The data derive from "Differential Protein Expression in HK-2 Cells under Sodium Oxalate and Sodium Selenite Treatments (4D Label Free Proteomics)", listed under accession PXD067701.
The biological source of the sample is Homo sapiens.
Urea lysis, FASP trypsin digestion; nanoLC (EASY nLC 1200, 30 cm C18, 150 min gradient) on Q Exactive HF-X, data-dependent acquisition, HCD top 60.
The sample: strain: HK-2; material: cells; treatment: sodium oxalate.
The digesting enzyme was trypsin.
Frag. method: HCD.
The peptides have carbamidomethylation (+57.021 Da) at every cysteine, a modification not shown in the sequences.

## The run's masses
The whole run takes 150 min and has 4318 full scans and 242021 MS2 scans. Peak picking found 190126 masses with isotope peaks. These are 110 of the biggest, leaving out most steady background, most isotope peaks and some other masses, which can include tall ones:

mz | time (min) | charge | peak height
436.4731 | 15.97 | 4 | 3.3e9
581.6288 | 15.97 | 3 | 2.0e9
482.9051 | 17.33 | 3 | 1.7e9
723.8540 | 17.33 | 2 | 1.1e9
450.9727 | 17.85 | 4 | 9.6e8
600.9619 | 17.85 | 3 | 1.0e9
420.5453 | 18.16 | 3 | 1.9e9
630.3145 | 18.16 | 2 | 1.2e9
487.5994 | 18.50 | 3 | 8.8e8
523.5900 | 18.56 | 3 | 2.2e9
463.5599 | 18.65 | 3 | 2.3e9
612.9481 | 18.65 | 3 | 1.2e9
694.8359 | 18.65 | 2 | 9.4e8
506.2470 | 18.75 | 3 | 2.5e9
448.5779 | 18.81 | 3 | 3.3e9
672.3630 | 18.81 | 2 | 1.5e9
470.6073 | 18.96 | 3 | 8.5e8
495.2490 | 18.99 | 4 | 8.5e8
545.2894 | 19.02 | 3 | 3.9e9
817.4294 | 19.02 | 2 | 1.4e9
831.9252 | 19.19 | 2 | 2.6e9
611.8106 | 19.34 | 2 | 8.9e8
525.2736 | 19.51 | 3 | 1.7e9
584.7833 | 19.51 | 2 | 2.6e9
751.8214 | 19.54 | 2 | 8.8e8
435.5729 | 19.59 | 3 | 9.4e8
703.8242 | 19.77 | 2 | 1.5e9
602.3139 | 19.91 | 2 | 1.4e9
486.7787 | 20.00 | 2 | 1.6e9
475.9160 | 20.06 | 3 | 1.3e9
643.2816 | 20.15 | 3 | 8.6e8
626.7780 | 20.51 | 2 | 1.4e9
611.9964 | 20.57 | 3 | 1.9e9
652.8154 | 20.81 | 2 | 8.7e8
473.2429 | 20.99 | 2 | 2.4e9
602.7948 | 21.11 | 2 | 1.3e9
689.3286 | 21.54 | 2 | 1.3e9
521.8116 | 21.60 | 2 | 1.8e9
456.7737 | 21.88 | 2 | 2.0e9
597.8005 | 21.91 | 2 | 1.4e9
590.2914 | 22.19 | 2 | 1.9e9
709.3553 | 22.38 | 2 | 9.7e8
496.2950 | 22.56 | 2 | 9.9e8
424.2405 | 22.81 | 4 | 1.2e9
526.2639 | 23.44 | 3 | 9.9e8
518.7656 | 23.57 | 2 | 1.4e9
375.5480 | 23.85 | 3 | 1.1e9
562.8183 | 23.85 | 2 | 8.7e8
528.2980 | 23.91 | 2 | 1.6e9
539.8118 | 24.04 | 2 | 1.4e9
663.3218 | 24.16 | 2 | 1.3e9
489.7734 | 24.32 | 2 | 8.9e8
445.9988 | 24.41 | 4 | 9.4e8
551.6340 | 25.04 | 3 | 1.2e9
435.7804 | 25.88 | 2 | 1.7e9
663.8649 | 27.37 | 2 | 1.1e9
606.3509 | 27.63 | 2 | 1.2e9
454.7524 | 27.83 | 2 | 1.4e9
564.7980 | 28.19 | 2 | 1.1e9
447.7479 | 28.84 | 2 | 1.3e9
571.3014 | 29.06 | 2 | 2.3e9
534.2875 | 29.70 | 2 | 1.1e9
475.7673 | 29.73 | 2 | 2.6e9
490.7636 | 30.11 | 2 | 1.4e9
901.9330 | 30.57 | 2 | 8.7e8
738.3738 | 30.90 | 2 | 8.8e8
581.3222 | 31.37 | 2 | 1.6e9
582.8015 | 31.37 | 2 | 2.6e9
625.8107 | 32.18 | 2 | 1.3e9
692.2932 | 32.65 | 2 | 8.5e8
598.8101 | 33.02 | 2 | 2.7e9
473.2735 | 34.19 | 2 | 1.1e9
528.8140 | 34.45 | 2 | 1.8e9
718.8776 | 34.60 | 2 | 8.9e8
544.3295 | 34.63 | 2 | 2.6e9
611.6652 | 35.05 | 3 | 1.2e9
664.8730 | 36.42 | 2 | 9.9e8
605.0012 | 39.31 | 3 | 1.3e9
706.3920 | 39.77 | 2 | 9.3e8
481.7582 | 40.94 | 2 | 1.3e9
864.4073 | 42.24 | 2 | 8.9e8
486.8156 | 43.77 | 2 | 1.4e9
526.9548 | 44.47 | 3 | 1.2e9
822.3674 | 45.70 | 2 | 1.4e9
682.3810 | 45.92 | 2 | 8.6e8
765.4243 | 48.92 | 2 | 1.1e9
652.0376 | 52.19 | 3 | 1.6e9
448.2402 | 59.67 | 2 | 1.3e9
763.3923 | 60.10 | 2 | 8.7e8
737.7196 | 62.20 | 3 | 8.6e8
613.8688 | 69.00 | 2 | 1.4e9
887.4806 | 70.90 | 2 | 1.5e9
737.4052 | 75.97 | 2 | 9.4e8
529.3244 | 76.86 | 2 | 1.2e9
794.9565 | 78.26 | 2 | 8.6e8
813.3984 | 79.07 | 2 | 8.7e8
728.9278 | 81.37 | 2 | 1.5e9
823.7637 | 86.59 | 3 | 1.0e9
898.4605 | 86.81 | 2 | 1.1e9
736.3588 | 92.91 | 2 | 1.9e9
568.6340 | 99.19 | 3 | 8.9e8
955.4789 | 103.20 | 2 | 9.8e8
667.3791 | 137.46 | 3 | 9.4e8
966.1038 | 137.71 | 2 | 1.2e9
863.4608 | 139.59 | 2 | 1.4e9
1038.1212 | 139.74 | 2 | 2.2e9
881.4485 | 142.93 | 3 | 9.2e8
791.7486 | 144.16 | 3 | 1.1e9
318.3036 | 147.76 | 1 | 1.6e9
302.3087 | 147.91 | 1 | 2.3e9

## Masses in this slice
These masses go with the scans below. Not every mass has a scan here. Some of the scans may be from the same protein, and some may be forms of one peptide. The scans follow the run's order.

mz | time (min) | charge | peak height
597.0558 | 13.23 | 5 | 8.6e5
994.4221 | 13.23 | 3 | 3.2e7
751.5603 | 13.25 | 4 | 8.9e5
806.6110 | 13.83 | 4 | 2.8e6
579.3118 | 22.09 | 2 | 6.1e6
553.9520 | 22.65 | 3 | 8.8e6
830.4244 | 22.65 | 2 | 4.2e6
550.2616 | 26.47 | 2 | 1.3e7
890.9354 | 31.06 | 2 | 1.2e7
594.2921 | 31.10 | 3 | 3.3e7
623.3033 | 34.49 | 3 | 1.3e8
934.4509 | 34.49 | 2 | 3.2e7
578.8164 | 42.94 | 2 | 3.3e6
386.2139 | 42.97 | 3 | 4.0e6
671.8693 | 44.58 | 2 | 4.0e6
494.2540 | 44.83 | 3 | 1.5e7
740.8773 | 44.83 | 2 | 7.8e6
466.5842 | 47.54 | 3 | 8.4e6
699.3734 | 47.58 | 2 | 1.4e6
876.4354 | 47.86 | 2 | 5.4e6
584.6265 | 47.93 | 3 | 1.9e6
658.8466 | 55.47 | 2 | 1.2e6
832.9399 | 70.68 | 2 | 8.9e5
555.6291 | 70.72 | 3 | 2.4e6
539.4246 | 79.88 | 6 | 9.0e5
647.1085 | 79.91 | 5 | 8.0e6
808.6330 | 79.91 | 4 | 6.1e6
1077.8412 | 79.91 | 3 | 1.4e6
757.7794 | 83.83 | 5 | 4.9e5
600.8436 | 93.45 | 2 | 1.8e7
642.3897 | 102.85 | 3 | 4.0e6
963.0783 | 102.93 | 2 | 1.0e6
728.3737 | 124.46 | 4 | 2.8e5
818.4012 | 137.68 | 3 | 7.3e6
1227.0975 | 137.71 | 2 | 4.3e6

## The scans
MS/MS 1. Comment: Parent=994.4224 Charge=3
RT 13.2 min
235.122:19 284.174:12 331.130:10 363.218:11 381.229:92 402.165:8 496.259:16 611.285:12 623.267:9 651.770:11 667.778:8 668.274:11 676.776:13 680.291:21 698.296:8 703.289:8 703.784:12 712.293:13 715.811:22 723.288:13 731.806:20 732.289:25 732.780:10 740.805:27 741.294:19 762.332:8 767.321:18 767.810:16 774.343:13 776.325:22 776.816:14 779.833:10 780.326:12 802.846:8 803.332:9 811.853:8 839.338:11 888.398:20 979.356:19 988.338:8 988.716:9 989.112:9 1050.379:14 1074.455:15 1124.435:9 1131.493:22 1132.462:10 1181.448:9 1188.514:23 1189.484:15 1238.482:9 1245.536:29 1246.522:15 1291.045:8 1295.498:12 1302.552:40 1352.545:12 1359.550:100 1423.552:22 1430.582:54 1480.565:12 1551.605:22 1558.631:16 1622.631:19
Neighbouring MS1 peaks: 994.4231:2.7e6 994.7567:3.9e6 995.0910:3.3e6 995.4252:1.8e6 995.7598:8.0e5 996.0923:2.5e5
Interpretation: TDNAGDQHGGGGGGGGGAGAAGGGGGGENYDDPHK
Conf.: confident
Peak annotations:
y(2) 284.174
y(3) 381.229
y(4) 496.259
y(5) 611.285
y(6) 774.343
y(7) 888.398
y(9) 1074.455
y(10) 1131.493
y(11) 1188.514
y(12) 1245.536
y(12)²⁺ 623.267
y(13) 1302.552
y(13)²⁺ 651.770
y(14) 1359.550
y(14)²⁺ 680.291
y(15) 1430.582
y(15)²⁺ 715.811
y(17) 1558.631
y(17)²⁺ 779.833
b(3) 331.130
b(4) 402.165
b(8) 839.338
b(13) 1124.435
b(14) 1181.448
b(15) 1238.482
b(16) 1295.498
b(17) 1352.545
b(17)²⁺ 676.776
b(18) 1423.552
b(18)²⁺ 712.293
b(19) 1480.565
b(19)²⁺ 740.805
b(20) 1551.605
b(20)²⁺ 776.325
b(21) 1622.631
b(21)²⁺ 811.853
y(3)-H2O 363.218
b(12)-NH3 1050.379
b(17)-H2O²⁺ 667.778
b(18)-H2O²⁺ 703.289
b(18)-NH3²⁺ 703.784
b(19)-H2O²⁺ 731.806
b(19)-NH3²⁺ 732.289
b(20)-H2O²⁺ 767.321
b(20)-NH3²⁺ 767.810
b(21)-H2O²⁺ 802.846
b(21)-NH3²⁺ 803.332
prec-NH3³⁺ 988.716
int PH 235.122
b(17)-H2O²⁺ isotope 668.274

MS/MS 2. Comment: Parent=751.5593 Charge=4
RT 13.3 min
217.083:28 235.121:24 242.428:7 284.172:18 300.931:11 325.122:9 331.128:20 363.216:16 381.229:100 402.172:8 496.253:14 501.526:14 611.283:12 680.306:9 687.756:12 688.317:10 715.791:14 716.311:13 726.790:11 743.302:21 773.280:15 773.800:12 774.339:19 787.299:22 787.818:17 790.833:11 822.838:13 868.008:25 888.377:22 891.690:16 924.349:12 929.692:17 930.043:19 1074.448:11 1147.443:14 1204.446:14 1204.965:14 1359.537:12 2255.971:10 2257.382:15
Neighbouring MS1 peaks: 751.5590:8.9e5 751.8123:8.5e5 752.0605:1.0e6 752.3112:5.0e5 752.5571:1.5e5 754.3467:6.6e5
Interpretation: TDNAGDQHGGGGGGGGGAGAAGGGGGGENYDDPHK with a sodium ion in place of a proton (+21.982 Da); the site is not settled
Conf.: tentative
Peak annotations:
y(2) 284.172
y(3) 381.229
y(4) 496.253
y(5) 611.283
y(6) 774.339
y(7) 888.377
y(9) 1074.448
y(14) 1359.537
y(15)²⁺ 715.791
y(31)³⁺ 868.008
y(32)³⁺ 891.690
y(33)³⁺ 929.692
b(2) 217.083
b(3) 331.128
b(17)²⁺ 687.756
b(20)²⁺ 787.299
y(3)-H2O 363.216

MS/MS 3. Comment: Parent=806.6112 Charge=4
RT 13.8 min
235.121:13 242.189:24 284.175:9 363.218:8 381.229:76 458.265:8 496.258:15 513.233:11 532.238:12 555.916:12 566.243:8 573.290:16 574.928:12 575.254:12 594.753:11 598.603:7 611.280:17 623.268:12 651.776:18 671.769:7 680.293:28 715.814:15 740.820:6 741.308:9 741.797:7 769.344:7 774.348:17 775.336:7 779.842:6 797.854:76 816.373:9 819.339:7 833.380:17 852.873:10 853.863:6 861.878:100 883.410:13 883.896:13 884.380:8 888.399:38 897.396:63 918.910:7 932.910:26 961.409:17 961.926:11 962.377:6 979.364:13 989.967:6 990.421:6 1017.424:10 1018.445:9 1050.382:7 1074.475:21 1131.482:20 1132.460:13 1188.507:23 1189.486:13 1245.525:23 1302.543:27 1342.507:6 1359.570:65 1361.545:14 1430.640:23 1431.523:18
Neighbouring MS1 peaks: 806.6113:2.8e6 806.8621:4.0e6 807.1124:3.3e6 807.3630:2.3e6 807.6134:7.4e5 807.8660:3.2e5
Compared with scan 1, this peptide measures about 242.17 Da heavier. The peaks in common include scan 1's y(12), y(12)²⁺, y(13), y(13)²⁺, y(14), y(14)²⁺, y(15)²⁺ and y(17)²⁺. Moved by the same mass, divided by the ion's charge: scan 1's b(3) to 573.290 (b(5) here), b(17)²⁺ to 797.854 (b(19)²⁺ here), b(18)²⁺ to 833.380 (b(20)²⁺ here), b(19)²⁺ to 861.878 (b(21)²⁺ here), b(20)²⁺ to 897.396 (b(22)²⁺ here).
Interpretation: LKTDN(+0.98)AGDQHGGGGGGGGGAGAAGGGGGGENYDDPHK
Conf.: fairly confident
Peak annotations:
y(2) 284.175
y(3) 381.229
y(4) 496.258
y(5) 611.280
y(6) 774.348
y(7) 888.399
y(8) 1017.424
y(9) 1074.475
y(10) 1131.482
y(10)²⁺ 566.243
y(11) 1188.507
y(11)²⁺ 594.753
y(12) 1245.525
y(12)²⁺ 623.268
y(13) 1302.543
y(13)²⁺ 651.776
y(14) 1359.570
y(14)²⁺ 680.293
y(15)²⁺ 715.814
y(17)²⁺ 779.842
y(32)³⁺ 884.380
b(2) 242.189
b(4) 458.265
b(5) 573.290
b(8) 816.373
b(17)²⁺ 740.820
b(18)²⁺ 769.344
b(18)³⁺ 513.233
b(19)²⁺ 797.854
b(19)³⁺ 532.238
b(20)²⁺ 833.380
b(20)³⁺ 555.916
b(21)²⁺ 861.878
b(21)³⁺ 574.928
b(22)²⁺ 897.396
b(22)³⁺ 598.603
b(23)²⁺ 932.910
b(24)²⁺ 961.409
b(26)²⁺ 1018.445
y(3)-H2O 363.218
y(14)-NH3 1342.507
y(14)-NH3²⁺ 671.769
b(21)-H2O²⁺ 852.873
int PH 235.121

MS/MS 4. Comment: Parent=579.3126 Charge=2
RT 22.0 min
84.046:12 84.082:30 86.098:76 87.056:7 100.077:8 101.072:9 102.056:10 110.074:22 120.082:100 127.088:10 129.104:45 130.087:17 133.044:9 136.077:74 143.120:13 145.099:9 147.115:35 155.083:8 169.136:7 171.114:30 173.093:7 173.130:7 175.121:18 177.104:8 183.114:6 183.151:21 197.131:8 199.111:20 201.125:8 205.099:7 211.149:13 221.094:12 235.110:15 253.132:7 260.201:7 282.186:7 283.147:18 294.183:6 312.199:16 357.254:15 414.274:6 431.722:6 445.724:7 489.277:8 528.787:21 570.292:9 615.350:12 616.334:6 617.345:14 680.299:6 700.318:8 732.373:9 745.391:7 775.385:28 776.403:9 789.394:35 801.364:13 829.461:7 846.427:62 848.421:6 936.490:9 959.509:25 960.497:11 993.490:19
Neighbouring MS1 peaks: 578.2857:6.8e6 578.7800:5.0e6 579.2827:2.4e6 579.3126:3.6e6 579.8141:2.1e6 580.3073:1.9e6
Interpretation: TPLACGSNPLK
Conf.: confident
Peak annotations:
y(1) 147.115
y(2) 260.201
y(3) 357.254
y(6) 615.350
y(7) 775.385
y(8) 846.427
y(9) 959.509
y(10)²⁺ 528.787
b(2) 199.111
b(3) 312.199
b(8) 801.364
y(1)-H2O 129.104
y(1)-NH3 130.087
b(3)-H2O 294.183
b(10)-H2O 993.490
a(2) 171.114
int PLA 282.186
imm(K-NH3) 84.082
imm(L/I) 86.098
imm(N) 87.056
imm(C(cam)) 133.044

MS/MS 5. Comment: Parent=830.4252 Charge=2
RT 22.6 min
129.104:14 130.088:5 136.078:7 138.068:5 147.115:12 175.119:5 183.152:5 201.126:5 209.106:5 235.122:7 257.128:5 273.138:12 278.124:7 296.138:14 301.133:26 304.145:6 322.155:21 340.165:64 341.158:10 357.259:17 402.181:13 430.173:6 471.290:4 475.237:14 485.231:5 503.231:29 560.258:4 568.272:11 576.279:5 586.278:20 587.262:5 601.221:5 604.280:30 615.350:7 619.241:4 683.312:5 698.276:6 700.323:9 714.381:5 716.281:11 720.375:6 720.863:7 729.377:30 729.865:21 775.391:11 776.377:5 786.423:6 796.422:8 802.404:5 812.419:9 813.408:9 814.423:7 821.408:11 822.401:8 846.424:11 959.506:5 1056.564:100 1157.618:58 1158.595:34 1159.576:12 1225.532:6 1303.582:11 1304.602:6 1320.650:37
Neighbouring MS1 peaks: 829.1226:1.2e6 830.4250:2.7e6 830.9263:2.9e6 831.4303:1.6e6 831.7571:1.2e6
Relative to scan 4, the neutral mass is about 502.23 Da heavier. Shared peaks include scan 4's y(1), y(3), y(6), y(7), y(8) and y(9). Shifted by that mass: that scan's b(3) to 814.423 (b(7) here), b(8) to 1303.582 (b(12) here).
Interpretation: TTHYTPLACGSNPLK
Conf.: confident
Peak annotations:
y(1) 147.115
y(3) 357.259
y(4) 471.290
y(6) 615.350
y(7) 775.391
y(8) 846.424
y(9) 959.506
y(10) 1056.564
y(11) 1157.618
y(12) 1320.650
y(13)²⁺ 729.377
b(3) 340.165
b(4) 503.231
b(5) 604.280
b(7) 814.423
b(12) 1303.582
y(1)-H2O 129.104
y(1)-NH3 130.088
y(13)-H2O²⁺ 720.375
y(13)-NH3²⁺ 720.863
b(3)-H2O 322.155
b(5)-H2O 586.278
b(6)-H2O 683.312
b(7)-H2O 796.422
a(4) 475.237
a(7) 786.423
prec-H2O²⁺ 821.408
int HY-CO 273.138
int HY 301.133
int THY 402.181
imm(Y) 136.078

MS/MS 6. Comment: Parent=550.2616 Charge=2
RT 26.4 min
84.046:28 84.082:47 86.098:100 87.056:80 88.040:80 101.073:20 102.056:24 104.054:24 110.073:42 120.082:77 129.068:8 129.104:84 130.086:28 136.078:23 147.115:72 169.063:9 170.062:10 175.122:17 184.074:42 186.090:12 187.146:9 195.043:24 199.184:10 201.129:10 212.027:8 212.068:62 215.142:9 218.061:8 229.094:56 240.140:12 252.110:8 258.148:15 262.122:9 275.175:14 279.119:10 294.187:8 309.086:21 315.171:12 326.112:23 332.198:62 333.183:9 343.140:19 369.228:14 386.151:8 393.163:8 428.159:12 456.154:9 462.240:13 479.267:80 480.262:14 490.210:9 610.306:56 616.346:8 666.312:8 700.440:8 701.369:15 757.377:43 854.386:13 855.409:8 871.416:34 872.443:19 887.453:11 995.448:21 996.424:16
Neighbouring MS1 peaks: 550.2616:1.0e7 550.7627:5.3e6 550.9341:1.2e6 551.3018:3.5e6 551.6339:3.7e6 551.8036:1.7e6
Interpretation: NNNFMFGQK
Conf.: confident
Peak annotations:
y(1) 147.115
y(2) 275.175
y(3) 332.198
y(4) 479.267
y(4)²⁺ 240.140
y(5) 610.306
y(6) 757.377
y(7) 871.416
b(2) 229.094
b(3) 343.140
b(4) 490.210
y(1)-H2O 129.104
y(1)-NH3 130.086
y(2)-NH3 258.148
y(3)-NH3 315.171
y(4)-NH3 462.240
y(7)-NH3 854.386
b(2)-NH3 212.068
b(3)-NH3 326.112
a(1) 87.056
int GQ 186.090
int NF 262.122
int FM 279.119
int NFM 393.163
imm(Q-NH3) 84.046
imm(K-NH3) 84.082
imm(Q) 101.073
imm(M) 104.054
imm(F) 120.082

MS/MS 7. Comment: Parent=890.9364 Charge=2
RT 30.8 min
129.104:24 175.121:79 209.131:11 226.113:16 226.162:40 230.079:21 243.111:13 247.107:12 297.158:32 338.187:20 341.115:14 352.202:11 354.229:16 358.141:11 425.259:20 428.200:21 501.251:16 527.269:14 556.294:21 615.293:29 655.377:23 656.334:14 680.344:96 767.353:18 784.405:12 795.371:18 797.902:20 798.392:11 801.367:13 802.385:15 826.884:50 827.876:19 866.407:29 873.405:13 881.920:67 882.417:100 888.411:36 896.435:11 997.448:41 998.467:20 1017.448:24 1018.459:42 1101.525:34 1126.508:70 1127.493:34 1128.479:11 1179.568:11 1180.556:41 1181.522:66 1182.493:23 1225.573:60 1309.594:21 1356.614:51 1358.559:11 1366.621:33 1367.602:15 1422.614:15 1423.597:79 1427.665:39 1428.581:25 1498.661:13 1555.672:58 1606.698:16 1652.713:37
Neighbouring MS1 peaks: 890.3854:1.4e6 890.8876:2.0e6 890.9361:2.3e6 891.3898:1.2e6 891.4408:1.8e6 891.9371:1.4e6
Interpretation: KPGAAMVEMADGYAVDR
Conf.: confident
Peak annotations:
y(1) 175.121
y(6) 680.344
y(7) 795.371
y(8) 866.407
y(9) 997.448
y(10) 1126.508
y(11) 1225.573
y(12) 1356.614
y(13) 1427.665
y(14) 1498.661
y(15) 1555.672
y(16) 1652.713
y(16)²⁺ 826.884
b(5) 425.259
b(6) 556.294
b(7) 655.377
b(8) 784.405
b(11) 1101.525
b(16) 1606.698
b(2)-NH3 209.131
prec-H2O²⁺ 881.920
prec-NH3²⁺ 882.417
int PGAA 297.158
int PGAAM 428.200
int PGAAMV 527.269

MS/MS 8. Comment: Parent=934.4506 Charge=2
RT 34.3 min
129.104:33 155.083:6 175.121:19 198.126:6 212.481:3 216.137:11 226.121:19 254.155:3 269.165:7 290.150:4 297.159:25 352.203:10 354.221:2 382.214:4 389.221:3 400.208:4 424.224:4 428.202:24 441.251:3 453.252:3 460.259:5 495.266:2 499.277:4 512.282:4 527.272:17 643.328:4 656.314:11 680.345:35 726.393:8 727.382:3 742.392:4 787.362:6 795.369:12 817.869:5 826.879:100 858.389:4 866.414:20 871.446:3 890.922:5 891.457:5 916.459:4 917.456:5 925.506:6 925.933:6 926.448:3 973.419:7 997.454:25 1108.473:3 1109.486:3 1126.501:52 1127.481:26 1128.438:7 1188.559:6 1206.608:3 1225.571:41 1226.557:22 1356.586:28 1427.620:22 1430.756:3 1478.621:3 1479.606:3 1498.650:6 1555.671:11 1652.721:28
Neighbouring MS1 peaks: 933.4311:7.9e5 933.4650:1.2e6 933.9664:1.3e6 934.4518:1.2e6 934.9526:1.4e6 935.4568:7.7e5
Compared with scan 7, the neutral mass is about 87.03 Da heavier. The peaks in common include scan 7's y(9), y(10), y(11), y(12), y(14), y(15), y(16) and y(16)²⁺. Moved by the same mass: scan 7's b(5) to 512.282 (b(6) here), b(6) to 643.328 (b(7) here), b(7) to 742.392 (b(8) here), b(8) to 871.446 (b(9) here), b(11) to 1188.559 (b(12) here).
Interpretation: SKPGAAMVEMADGYAVDR
Conf.: confident
Peak annotations:
y(1) 175.121
y(2) 290.150
y(3) 389.221
y(4) 460.259
y(6) 680.345
y(7) 795.369
y(8) 866.414
y(9) 997.454
y(10) 1126.501
y(11) 1225.571
y(12) 1356.586
y(13) 1427.620
y(14) 1498.650
y(15) 1555.671
y(16) 1652.721
y(16)²⁺ 826.879
y(17)²⁺ 890.922
b(2) 216.137
b(5) 441.251
b(6) 512.282
b(7) 643.328
b(8) 742.392
b(9) 871.446
b(12) 1188.559
y(10)-H2O 1108.473
y(10)-NH3 1109.486
y(16)-H2O²⁺ 817.869
b(2)-H2O 198.126
b(4)-H2O 352.203
b(5)-NH3 424.224
b(6)-NH3 495.266
prec-NH3²⁺ 925.933
int PG 155.083
int PGA 226.121
int PGAA 297.159
int PGAAM 428.202
int PGAAMV 527.272

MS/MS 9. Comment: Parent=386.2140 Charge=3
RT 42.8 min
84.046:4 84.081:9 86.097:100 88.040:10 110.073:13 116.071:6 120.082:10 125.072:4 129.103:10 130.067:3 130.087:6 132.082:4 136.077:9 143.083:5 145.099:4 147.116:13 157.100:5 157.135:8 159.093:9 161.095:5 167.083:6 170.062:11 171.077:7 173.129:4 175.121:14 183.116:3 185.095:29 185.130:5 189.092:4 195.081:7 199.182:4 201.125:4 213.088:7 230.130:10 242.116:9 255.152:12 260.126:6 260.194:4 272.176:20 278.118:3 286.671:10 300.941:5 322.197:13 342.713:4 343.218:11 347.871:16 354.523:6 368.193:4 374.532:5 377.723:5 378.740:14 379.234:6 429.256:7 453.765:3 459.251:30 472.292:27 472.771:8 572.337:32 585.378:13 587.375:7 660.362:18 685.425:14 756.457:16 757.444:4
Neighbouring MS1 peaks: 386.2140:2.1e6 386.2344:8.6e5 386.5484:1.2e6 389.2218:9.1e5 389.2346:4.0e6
Interpretation: DPSTAILHFR
Conf.: confident
Peak annotations:
y(1) 175.121
y(3) 459.251
y(3)²⁺ 230.130
y(4) 572.337
y(4)²⁺ 286.671
y(5) 685.425
y(5)²⁺ 343.218
y(6) 756.457
y(6)²⁺ 378.740
y(7)²⁺ 429.256
y(8)²⁺ 472.771
y(9)³⁺ 347.871
b(2) 213.088
b(2)-H2O 195.081
a(1) 88.040
a(2) 185.095
int AI-CO 157.135
int AI 185.130
int STA-H2O 242.116
int STA 260.126
imm(L/I) 86.097
imm(H) 110.073
imm(F) 120.082

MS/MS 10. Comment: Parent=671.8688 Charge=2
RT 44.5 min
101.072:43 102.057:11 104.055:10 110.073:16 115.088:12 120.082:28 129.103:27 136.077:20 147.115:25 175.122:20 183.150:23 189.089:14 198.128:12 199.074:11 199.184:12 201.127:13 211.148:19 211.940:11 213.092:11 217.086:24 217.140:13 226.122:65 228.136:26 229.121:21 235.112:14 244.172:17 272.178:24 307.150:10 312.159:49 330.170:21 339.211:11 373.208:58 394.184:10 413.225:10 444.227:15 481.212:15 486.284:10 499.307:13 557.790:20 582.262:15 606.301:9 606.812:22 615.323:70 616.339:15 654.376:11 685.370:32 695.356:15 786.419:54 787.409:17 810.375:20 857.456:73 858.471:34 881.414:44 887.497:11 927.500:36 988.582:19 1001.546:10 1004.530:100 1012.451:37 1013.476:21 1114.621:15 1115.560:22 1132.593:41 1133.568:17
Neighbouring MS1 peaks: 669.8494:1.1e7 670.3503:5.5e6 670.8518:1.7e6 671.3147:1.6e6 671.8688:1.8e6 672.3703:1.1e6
Interpretation: LPQFATGENLPR
Conf.: confident
Peak annotations:
y(1) 175.122
y(2) 272.178
y(4) 499.307
y(6) 685.370
y(7) 786.419
y(8) 857.456
y(9) 1004.530
y(10) 1132.593
y(11)²⁺ 615.323
b(2) 211.148
b(3) 339.211
b(4) 486.284
y(10)-NH3 1115.560
y(10)-H2O²⁺ 557.790
y(11)-NH3²⁺ 606.812
a(2) 183.150
int PQFA 444.227
imm(Q) 101.072
imm(E) 102.057
imm(F) 120.082

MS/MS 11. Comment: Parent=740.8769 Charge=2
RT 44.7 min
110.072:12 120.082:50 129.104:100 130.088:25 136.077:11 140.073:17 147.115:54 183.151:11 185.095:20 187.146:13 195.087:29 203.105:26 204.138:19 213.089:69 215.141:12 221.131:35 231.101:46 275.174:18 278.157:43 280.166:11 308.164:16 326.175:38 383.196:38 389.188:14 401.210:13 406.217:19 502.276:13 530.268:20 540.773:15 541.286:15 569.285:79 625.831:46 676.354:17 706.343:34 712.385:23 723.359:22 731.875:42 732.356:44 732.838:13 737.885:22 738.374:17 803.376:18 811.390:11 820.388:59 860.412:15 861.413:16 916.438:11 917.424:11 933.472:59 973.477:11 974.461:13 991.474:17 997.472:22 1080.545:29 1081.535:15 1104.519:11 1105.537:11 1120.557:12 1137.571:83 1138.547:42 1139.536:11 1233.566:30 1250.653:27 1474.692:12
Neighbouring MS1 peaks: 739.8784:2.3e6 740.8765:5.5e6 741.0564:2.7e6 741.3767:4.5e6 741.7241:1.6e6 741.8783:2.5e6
Interpretation: ETLGFLNHYQMK
Conf.: confident
Peak annotations:
y(1) 147.115
y(2) 278.157
y(3) 406.217
y(4) 569.285
y(5) 706.343
y(6) 820.388
y(7) 933.472
y(8) 1080.545
y(8)²⁺ 540.773
y(9) 1137.571
y(10) 1250.653
y(10)²⁺ 625.831
y(11)²⁺ 676.354
b(2) 231.101
b(4) 401.210
y(1)-H2O 129.104
y(1)-NH3 130.088
y(3)-NH3 389.188
b(2)-H2O 213.089
b(3)-H2O 326.175
b(4)-H2O 383.196
b(5)-H2O 530.268
a(2) 203.105
prec-H2O²⁺ 731.875
prec-NH3²⁺ 732.356
int TL-CO 187.146
int TL 215.141
imm(H) 110.072
imm(F) 120.082
imm(Y) 136.077

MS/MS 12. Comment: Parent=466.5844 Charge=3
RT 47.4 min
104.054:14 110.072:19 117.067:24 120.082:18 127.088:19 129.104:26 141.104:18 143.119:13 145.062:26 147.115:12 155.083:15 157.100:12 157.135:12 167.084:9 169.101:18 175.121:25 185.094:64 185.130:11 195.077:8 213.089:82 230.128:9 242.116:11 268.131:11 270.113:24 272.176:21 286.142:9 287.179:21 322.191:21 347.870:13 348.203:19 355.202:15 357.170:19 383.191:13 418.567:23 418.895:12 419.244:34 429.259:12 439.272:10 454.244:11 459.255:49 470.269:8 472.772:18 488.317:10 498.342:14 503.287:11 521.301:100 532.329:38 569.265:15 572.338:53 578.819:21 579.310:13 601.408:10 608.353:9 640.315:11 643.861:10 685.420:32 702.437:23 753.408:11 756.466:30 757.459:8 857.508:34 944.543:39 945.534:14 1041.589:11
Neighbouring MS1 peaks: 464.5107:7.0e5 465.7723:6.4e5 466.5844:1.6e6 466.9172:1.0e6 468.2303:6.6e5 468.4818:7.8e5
Compared with scan 9, the neutral mass is about 241.11 Da heavier. The peaks in common include scan 9's y(1), y(3), y(3)²⁺, y(4), y(5), y(6), y(7)²⁺ and y(8)²⁺.
Interpretation: SGPDPSTAILHFR
Conf.: confident
Peak annotations:
y(1) 175.121
y(2) 322.191
y(3) 459.255
y(3)²⁺ 230.128
y(4) 572.338
y(5) 685.420
y(6) 756.466
y(7) 857.508
y(7)²⁺ 429.259
y(8) 944.543
y(8)²⁺ 472.772
y(9) 1041.589
y(9)²⁺ 521.301
y(10)²⁺ 578.819
y(11)³⁺ 418.567
b(2) 145.062
b(3) 242.116
a(2) 117.067
int GP-CO 127.088
int GP 155.083
int PS-CO 157.100
int AI-CO 157.135
int PS-H2O 167.084
int PS 185.094
int AI 185.130
int PD 213.089
int PST-H2O 268.131
int GPD 270.113
int PST 286.142
int PSTAI 470.269
int PDPSTA 569.265
imm(H) 110.072
imm(F) 120.082

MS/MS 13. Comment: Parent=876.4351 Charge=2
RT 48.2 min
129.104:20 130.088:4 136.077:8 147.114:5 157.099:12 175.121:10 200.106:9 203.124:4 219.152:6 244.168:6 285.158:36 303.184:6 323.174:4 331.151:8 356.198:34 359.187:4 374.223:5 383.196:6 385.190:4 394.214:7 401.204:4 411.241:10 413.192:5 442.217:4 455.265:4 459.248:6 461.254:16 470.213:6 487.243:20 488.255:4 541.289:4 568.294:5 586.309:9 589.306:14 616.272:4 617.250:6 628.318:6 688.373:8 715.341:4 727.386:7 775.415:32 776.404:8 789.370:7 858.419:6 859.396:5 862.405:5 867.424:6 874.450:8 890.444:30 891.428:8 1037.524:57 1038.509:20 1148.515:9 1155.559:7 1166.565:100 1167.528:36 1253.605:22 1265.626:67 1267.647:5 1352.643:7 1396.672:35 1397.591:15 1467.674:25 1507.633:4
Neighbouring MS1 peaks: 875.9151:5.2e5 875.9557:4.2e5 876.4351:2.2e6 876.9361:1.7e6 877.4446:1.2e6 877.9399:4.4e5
Interpretation: GVQAMVEFDSVQSAQR
Conf.: confident
Peak annotations:
y(1) 175.121
y(2) 303.184
y(3) 374.223
y(4) 461.254
y(5) 589.306
y(6) 688.373
y(7) 775.415
y(8) 890.444
y(9) 1037.524
y(10) 1166.565
y(11) 1265.626
y(12) 1396.672
b(2) 157.099
b(3) 285.158
b(4) 356.198
b(5) 487.243
b(6) 586.309
b(7) 715.341
y(14)-H2O²⁺ 789.370
b(5)-NH3 470.213
b(6)-H2O 568.294
a(2) 129.104
prec-H2O²⁺ 867.424
int QA 200.106

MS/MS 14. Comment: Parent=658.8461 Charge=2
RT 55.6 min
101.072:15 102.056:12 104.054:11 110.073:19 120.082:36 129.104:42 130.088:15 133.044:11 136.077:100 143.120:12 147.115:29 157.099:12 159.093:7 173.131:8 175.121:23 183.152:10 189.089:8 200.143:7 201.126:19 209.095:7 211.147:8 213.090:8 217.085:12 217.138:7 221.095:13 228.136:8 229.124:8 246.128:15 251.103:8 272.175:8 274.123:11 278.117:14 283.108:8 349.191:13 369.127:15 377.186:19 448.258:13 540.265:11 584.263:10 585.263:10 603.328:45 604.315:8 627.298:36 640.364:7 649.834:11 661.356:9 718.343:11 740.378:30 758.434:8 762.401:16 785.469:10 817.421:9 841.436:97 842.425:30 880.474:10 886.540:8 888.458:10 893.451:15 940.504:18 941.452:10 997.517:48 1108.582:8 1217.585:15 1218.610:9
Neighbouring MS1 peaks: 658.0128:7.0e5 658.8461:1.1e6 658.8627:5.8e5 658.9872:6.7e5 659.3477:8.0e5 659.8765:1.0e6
Interpretation: VGYGVTLSMAYR
Conf.: confident
Peak annotations:
y(1) 175.121
y(4) 540.265
y(5) 627.298
y(6) 740.378
y(7) 841.436
y(8) 940.504
y(9) 997.517
b(2) 157.099
b(4) 377.186
a(2) 129.104
a(4) 349.191
prec-H2O²⁺ 649.834
int VT-CO 173.131
int VT 201.126
int GY 221.095
int GYG 278.117
imm(M) 104.054
imm(Y) 136.077

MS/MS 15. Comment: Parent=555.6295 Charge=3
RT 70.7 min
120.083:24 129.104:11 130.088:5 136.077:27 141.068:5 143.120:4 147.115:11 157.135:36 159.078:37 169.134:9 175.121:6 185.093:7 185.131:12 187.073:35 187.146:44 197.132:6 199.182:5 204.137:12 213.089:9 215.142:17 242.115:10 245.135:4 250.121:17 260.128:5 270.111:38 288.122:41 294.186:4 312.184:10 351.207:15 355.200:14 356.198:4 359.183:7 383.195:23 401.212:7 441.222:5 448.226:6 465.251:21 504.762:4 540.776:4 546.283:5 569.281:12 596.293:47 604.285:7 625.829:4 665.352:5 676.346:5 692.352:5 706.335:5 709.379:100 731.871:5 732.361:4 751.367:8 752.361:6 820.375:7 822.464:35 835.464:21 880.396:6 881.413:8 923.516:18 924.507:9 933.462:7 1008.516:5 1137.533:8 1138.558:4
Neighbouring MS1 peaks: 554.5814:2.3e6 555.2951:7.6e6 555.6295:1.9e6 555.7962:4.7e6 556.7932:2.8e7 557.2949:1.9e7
Relative to scan 11, the neutral mass is about 184.13 Da heavier. The peaks in common include that scan's y(1), y(4), y(5), y(6), y(7), y(8)²⁺, y(10)²⁺ and y(11)²⁺.
Interpretation: ALETLGFLNHYQMK
Conf.: confident
Peak annotations:
y(1) 147.115
y(4) 569.281
y(5) 706.335
y(6) 820.375
y(7) 933.462
y(8)²⁺ 540.776
y(9) 1137.533
y(10)²⁺ 625.829
y(11)²⁺ 676.346
b(2) 185.131
y(1)-H2O 129.104
y(1)-NH3 130.088
y(12)-H2O²⁺ 731.871
y(12)-NH3²⁺ 732.361
b(13)-NH3²⁺ 751.367
a(2) 157.135
imm(F) 120.083
imm(Y) 136.077

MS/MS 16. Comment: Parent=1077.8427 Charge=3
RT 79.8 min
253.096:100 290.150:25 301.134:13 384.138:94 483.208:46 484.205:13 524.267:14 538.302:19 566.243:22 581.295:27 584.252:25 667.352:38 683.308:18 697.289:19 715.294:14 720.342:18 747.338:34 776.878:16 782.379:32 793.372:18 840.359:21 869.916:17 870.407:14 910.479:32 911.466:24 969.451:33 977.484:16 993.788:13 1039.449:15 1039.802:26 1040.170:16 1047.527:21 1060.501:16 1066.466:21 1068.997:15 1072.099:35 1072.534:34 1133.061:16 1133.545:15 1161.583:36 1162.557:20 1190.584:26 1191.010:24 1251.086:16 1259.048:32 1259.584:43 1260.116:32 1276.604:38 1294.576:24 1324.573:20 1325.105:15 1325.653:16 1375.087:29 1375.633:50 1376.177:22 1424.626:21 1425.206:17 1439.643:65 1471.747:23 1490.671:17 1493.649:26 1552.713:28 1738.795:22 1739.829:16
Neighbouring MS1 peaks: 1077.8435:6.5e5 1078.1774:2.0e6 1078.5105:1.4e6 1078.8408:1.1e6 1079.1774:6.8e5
Interpretation: DHMVTMHDVLDAQWLYDNHKDESYLR
Conf.: confident
Peak annotations:
y(4) 538.302
y(5) 667.352
y(6) 782.379
y(7) 910.479
y(8) 1047.527
y(8)²⁺ 524.267
y(9) 1161.583
y(9)²⁺ 581.295
y(10) 1276.604
y(11) 1439.643
y(11)²⁺ 720.342
y(12) 1552.713
y(12)²⁺ 776.878
y(13) 1738.795
y(13)²⁺ 869.916
y(15)²⁺ 969.451
y(18)²⁺ 1133.061
y(19)²⁺ 1190.584
b(2) 253.096
b(3) 384.138
b(4) 483.208
b(5) 584.252
b(6) 715.294
b(8)²⁺ 484.205
b(9) 1066.466
b(11) 1294.576
b(12)²⁺ 683.308
b(13) 1493.649
b(13)²⁺ 747.338
b(14)²⁺ 840.359
y(10)-NH3 1259.584
b(5)-H2O 566.243
b(6)-H2O 697.289

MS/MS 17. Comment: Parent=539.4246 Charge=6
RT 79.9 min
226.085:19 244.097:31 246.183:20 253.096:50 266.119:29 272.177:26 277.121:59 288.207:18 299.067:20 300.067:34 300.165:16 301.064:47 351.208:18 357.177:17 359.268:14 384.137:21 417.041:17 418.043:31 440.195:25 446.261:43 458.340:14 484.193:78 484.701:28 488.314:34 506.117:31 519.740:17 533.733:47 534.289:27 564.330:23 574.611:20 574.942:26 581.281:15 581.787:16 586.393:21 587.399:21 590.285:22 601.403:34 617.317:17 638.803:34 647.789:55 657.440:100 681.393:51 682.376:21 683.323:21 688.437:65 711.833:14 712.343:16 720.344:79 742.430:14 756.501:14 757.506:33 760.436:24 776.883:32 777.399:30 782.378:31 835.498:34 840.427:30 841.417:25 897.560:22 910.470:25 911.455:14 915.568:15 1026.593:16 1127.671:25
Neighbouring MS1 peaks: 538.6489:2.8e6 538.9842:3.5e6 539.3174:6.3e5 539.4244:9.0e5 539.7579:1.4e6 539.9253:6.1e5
Same neutral mass as scan 16, at another charge and at about the same time. Recurring here: that scan's b(2), b(3), b(8)²⁺, y(6), y(7), y(9)²⁺, y(11)²⁺ and y(12)²⁺.
Interpretation: DHMVTMHDVLDAQWLYDNHKDESYLR
Conf.: fairly confident
Peak annotations:
y(2) 288.207
y(6) 782.378
y(7) 910.470
y(9)²⁺ 581.281
y(10)²⁺ 638.803
y(11)²⁺ 720.344
y(12)²⁺ 776.883
b(2) 253.096
b(3) 384.137
b(8)²⁺ 484.193
b(9)²⁺ 533.733
b(10)²⁺ 590.285
b(11)²⁺ 647.789
y(11)-NH3²⁺ 711.833
y(9)²⁺ isotope 581.787

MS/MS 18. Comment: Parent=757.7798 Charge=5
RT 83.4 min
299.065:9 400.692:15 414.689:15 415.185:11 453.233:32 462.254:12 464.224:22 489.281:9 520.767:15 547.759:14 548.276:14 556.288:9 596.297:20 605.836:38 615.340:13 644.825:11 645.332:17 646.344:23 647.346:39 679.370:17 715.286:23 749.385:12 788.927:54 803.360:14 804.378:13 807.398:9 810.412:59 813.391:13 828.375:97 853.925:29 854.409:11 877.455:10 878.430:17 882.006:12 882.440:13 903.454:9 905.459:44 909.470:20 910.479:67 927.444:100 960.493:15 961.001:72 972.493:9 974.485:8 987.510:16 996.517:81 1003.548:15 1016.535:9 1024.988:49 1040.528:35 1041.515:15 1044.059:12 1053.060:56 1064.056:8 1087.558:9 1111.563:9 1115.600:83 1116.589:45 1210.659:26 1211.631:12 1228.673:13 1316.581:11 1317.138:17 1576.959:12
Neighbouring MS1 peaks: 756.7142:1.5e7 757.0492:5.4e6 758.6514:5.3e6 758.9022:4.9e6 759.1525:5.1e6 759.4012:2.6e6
Interpretation: YGPQYGHPPPPPPPPEYGPHADSPVLMVYGLDQSK
Conf.: tentative
Peak annotations:
y(6) 647.346
y(7) 810.412
y(9) 1040.528
y(9)²⁺ 520.767
b(7) 803.360
b(10)²⁺ 547.759
b(11)²⁺ 596.297
b(12)²⁺ 644.825
b(17)-H2O²⁺ 927.444
b(12)²⁺ isotope 645.332

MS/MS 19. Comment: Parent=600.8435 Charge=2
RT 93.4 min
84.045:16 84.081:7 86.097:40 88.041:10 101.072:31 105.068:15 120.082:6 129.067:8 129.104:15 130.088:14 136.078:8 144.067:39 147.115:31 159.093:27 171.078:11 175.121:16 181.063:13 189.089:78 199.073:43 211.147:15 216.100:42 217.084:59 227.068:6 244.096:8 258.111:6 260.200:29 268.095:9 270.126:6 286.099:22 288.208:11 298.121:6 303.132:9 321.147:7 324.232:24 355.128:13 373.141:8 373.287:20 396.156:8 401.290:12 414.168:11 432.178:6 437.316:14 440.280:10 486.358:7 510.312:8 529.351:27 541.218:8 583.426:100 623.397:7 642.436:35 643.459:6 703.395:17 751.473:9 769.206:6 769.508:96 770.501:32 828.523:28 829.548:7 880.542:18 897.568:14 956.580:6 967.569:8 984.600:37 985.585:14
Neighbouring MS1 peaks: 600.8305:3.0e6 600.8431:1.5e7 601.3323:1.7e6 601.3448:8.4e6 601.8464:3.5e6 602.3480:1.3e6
Interpretation: DTSQWPLLLK
Conf.: confident
Peak annotations:
y(1) 147.115
y(2) 260.200
y(3) 373.287
y(5) 583.426
y(6) 769.508
y(7) 897.568
y(8) 984.600
b(2) 217.084
b(4) 432.178
y(1)-H2O 129.104
y(1)-NH3 130.088
y(7)-NH3 880.542
y(8)-NH3 967.569
b(2)-H2O 199.073
b(4)-H2O 414.168
a(1) 88.041
a(2) 189.089
int PL 211.147
int SQ 216.100
int PLL 324.232
int PLLL 437.316
int WPLL 510.312
imm(Q-NH3) 84.045
imm(K-NH3) 84.081
imm(L/I) 86.097
imm(Q) 101.072
imm(W) 159.093

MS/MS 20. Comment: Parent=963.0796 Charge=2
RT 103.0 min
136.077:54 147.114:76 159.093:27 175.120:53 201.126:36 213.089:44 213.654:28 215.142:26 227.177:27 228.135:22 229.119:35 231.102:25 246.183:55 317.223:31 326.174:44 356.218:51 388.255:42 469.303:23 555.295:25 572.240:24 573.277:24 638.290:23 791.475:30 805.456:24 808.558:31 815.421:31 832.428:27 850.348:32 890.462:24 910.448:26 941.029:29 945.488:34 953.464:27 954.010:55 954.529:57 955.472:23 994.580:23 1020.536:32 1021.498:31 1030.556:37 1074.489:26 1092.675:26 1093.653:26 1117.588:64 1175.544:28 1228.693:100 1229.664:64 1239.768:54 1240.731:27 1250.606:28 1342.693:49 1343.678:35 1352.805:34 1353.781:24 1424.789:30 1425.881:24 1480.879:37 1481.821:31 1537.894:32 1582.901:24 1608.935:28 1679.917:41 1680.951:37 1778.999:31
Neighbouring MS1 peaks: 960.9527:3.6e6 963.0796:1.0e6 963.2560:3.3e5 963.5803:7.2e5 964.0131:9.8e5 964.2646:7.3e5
Interpretation: ETLTGALFQRPPLIAAVK
Conf.: confident
Peak annotations:
y(1) 147.114
y(2) 246.183
y(3) 317.223
y(4) 388.255
y(10) 1092.675
y(11) 1239.768
y(14) 1480.879
y(15)²⁺ 791.475
b(2) 231.102
b(6) 573.277
b(10) 1117.588
b(13) 1424.789
b(14) 1537.894
b(15) 1608.935
b(16) 1679.917
b(17) 1778.999
b(2)-H2O 213.089
b(3)-H2O 326.174
b(8)-H2O 815.421

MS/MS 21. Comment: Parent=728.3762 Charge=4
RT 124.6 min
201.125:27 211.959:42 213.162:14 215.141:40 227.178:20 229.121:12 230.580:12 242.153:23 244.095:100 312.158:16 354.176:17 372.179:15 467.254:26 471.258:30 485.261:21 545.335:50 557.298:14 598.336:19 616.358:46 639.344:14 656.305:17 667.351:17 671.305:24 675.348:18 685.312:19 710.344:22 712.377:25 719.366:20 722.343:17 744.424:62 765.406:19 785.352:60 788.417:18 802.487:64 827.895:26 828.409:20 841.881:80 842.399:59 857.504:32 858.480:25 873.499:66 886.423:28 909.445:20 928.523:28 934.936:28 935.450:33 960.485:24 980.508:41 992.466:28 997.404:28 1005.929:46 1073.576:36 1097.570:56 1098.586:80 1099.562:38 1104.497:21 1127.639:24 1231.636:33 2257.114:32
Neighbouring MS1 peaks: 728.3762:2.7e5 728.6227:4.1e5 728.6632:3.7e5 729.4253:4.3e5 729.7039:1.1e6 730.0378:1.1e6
Interpretation: KNLDPFNEHTDEELWNALQEVQLK
Conf.: fairly confident
Peak annotations:
y(5) 616.358
y(6) 744.424
y(7) 857.504
b(4) 471.258
b(11)²⁺ 656.305
b(13)²⁺ 785.352
b(14)²⁺ 841.881
b(15)²⁺ 934.936
b(17)³⁺ 685.312

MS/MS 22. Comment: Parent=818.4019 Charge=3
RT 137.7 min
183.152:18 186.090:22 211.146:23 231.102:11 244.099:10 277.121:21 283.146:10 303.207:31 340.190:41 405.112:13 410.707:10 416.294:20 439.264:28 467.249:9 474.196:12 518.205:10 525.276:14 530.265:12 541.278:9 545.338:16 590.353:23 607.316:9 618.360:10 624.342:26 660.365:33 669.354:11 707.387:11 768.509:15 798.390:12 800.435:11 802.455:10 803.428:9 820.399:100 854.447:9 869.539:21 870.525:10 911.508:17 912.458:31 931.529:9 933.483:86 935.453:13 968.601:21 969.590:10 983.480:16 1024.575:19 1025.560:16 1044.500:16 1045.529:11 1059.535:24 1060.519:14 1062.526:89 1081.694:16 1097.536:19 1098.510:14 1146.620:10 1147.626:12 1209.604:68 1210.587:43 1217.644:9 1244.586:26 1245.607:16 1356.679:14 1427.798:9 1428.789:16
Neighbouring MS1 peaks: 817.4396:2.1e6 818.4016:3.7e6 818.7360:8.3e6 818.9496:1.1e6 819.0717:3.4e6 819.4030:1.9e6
Interpretation: NAPLEVTEENFFEICDELGVK
Conf.: confident
Peak annotations:
y(3) 303.207
y(4) 416.294
y(5) 545.338
y(6) 660.365
y(7) 820.399
y(7)²⁺ 410.707
y(8) 933.483
y(8)²⁺ 467.249
y(9) 1062.526
y(10) 1209.604
y(11) 1356.679
b(2) 186.090
b(3) 283.146
b(5) 525.276
b(6) 624.342
b(8) 854.447
b(9) 983.480
b(10) 1097.536
b(11) 1244.586
b(6)-NH3 607.316
b(7)-H2O 707.387
int PL-CO 183.152
int PL 211.146
int TE 231.102
int EN 244.099
int FE 277.121
int PLE 340.190
int CDE 405.112
int PLEV 439.264
int PLEVTE 669.354

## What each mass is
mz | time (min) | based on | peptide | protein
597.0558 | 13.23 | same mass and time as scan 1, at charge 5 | TDNAGDQHGGGGGGGGGAGAAGGGGGGENYDDPHK | HNRNPL
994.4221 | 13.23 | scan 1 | TDNAGDQHGGGGGGGGGAGAAGGGGGGENYDDPHK | HNRNPL
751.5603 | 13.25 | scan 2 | TDNAGDQHGGGGGGGGGAGAAGGGGGGENYDDPHK with a sodium ion in place of a proton (+21.982 Da) (unlocalised) (only a guess) | HNRNPL, if the peptide is right
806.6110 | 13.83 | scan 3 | LKTDN(+0.98)AGDQHGGGGGGGGGAGAAGGGGGGENYDDPHK | HNRNPL
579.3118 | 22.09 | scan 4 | TPLACGSNPLK | DKC1
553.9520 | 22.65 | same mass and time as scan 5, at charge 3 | TTHYTPLACGSNPLK | DKC1
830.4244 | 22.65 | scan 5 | TTHYTPLACGSNPLK | DKC1
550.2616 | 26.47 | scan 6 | NNNFMFGQK | HNRNPL
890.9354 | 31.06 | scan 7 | KPGAAMVEMADGYAVDR | HNRNPL
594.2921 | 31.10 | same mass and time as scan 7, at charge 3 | KPGAAMVEMADGYAVDR | HNRNPL
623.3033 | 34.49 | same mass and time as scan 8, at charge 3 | SKPGAAMVEMADGYAVDR | HNRNPL
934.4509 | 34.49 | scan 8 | SKPGAAMVEMADGYAVDR | HNRNPL
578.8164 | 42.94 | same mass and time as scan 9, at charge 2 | DPSTAILHFR | MGST1
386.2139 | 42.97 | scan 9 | DPSTAILHFR | MGST1
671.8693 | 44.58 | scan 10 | LPQFATGENLPR | API5
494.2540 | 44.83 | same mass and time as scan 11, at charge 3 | ETLGFLNHYQMK | HNRNPL
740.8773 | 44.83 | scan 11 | ETLGFLNHYQMK | HNRNPL
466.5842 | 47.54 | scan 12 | SGPDPSTAILHFR | MGST1
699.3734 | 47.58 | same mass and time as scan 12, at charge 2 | SGPDPSTAILHFR | MGST1
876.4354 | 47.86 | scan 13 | GVQAMVEFDSVQSAQR | HNRNPL
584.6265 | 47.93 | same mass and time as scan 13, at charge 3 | GVQAMVEFDSVQSAQR | HNRNPL
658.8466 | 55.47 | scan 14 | VGYGVTLSMAYR | MGST1
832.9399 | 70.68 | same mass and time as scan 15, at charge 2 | ALETLGFLNHYQMK | HNRNPL
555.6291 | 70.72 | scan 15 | ALETLGFLNHYQMK | HNRNPL
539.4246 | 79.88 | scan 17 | DHMVTMHDVLDAQWLYDNHKDESYLR | DKC1
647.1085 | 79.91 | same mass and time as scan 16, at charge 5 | DHMVTMHDVLDAQWLYDNHKDESYLR | DKC1
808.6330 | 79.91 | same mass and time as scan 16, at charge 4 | DHMVTMHDVLDAQWLYDNHKDESYLR | DKC1
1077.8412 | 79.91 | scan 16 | DHMVTMHDVLDAQWLYDNHKDESYLR | DKC1
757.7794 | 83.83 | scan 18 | YGPQYGHPPPPPPPPEYGPHADSPVLMVYGLDQSK (uncertain) | HNRNPL, if the peptide is right
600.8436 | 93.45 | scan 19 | DTSQWPLLLK | DKC1
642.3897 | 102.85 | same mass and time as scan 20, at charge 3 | ETLTGALFQRPPLIAAVK | DKC1
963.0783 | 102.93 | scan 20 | ETLTGALFQRPPLIAAVK | DKC1
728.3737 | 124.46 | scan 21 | KNLDPFNEHTDEELWNALQEVQLK | ABCC4
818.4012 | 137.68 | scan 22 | NAPLEVTEENFFEICDELGVK | HNRNPL
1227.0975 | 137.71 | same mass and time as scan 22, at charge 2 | NAPLEVTEENFFEICDELGVK | HNRNPL

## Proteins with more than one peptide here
- Scans 1, 3, 6, 7, 8, 11, 13, 15 and 22: 9 peptides of Heterogeneous nuclear ribonucleoprotein L (HNRNPL, P14866). These scans cover residues 61-97, 231-246, 417-434, 440-448, 507-527 and 555-568 of its 589 residues. Scans 2 and 18 may belong here too.
- Scans 4, 5, 16, 17, 19 and 20: 5 peptides of H/ACA ribonucleoprotein complex subunit DKC1 (DKC1, O60832). These scans cover residues 48-57, 66-80, 174-191 and 258-283 of its 514 residues.
- Scans 9, 12 and 14: 3 peptides of Microsomal glutathione S-transferase 1 (MGST1, P10620). These scans cover residues 96-108 and 136-147 of its 155 residues.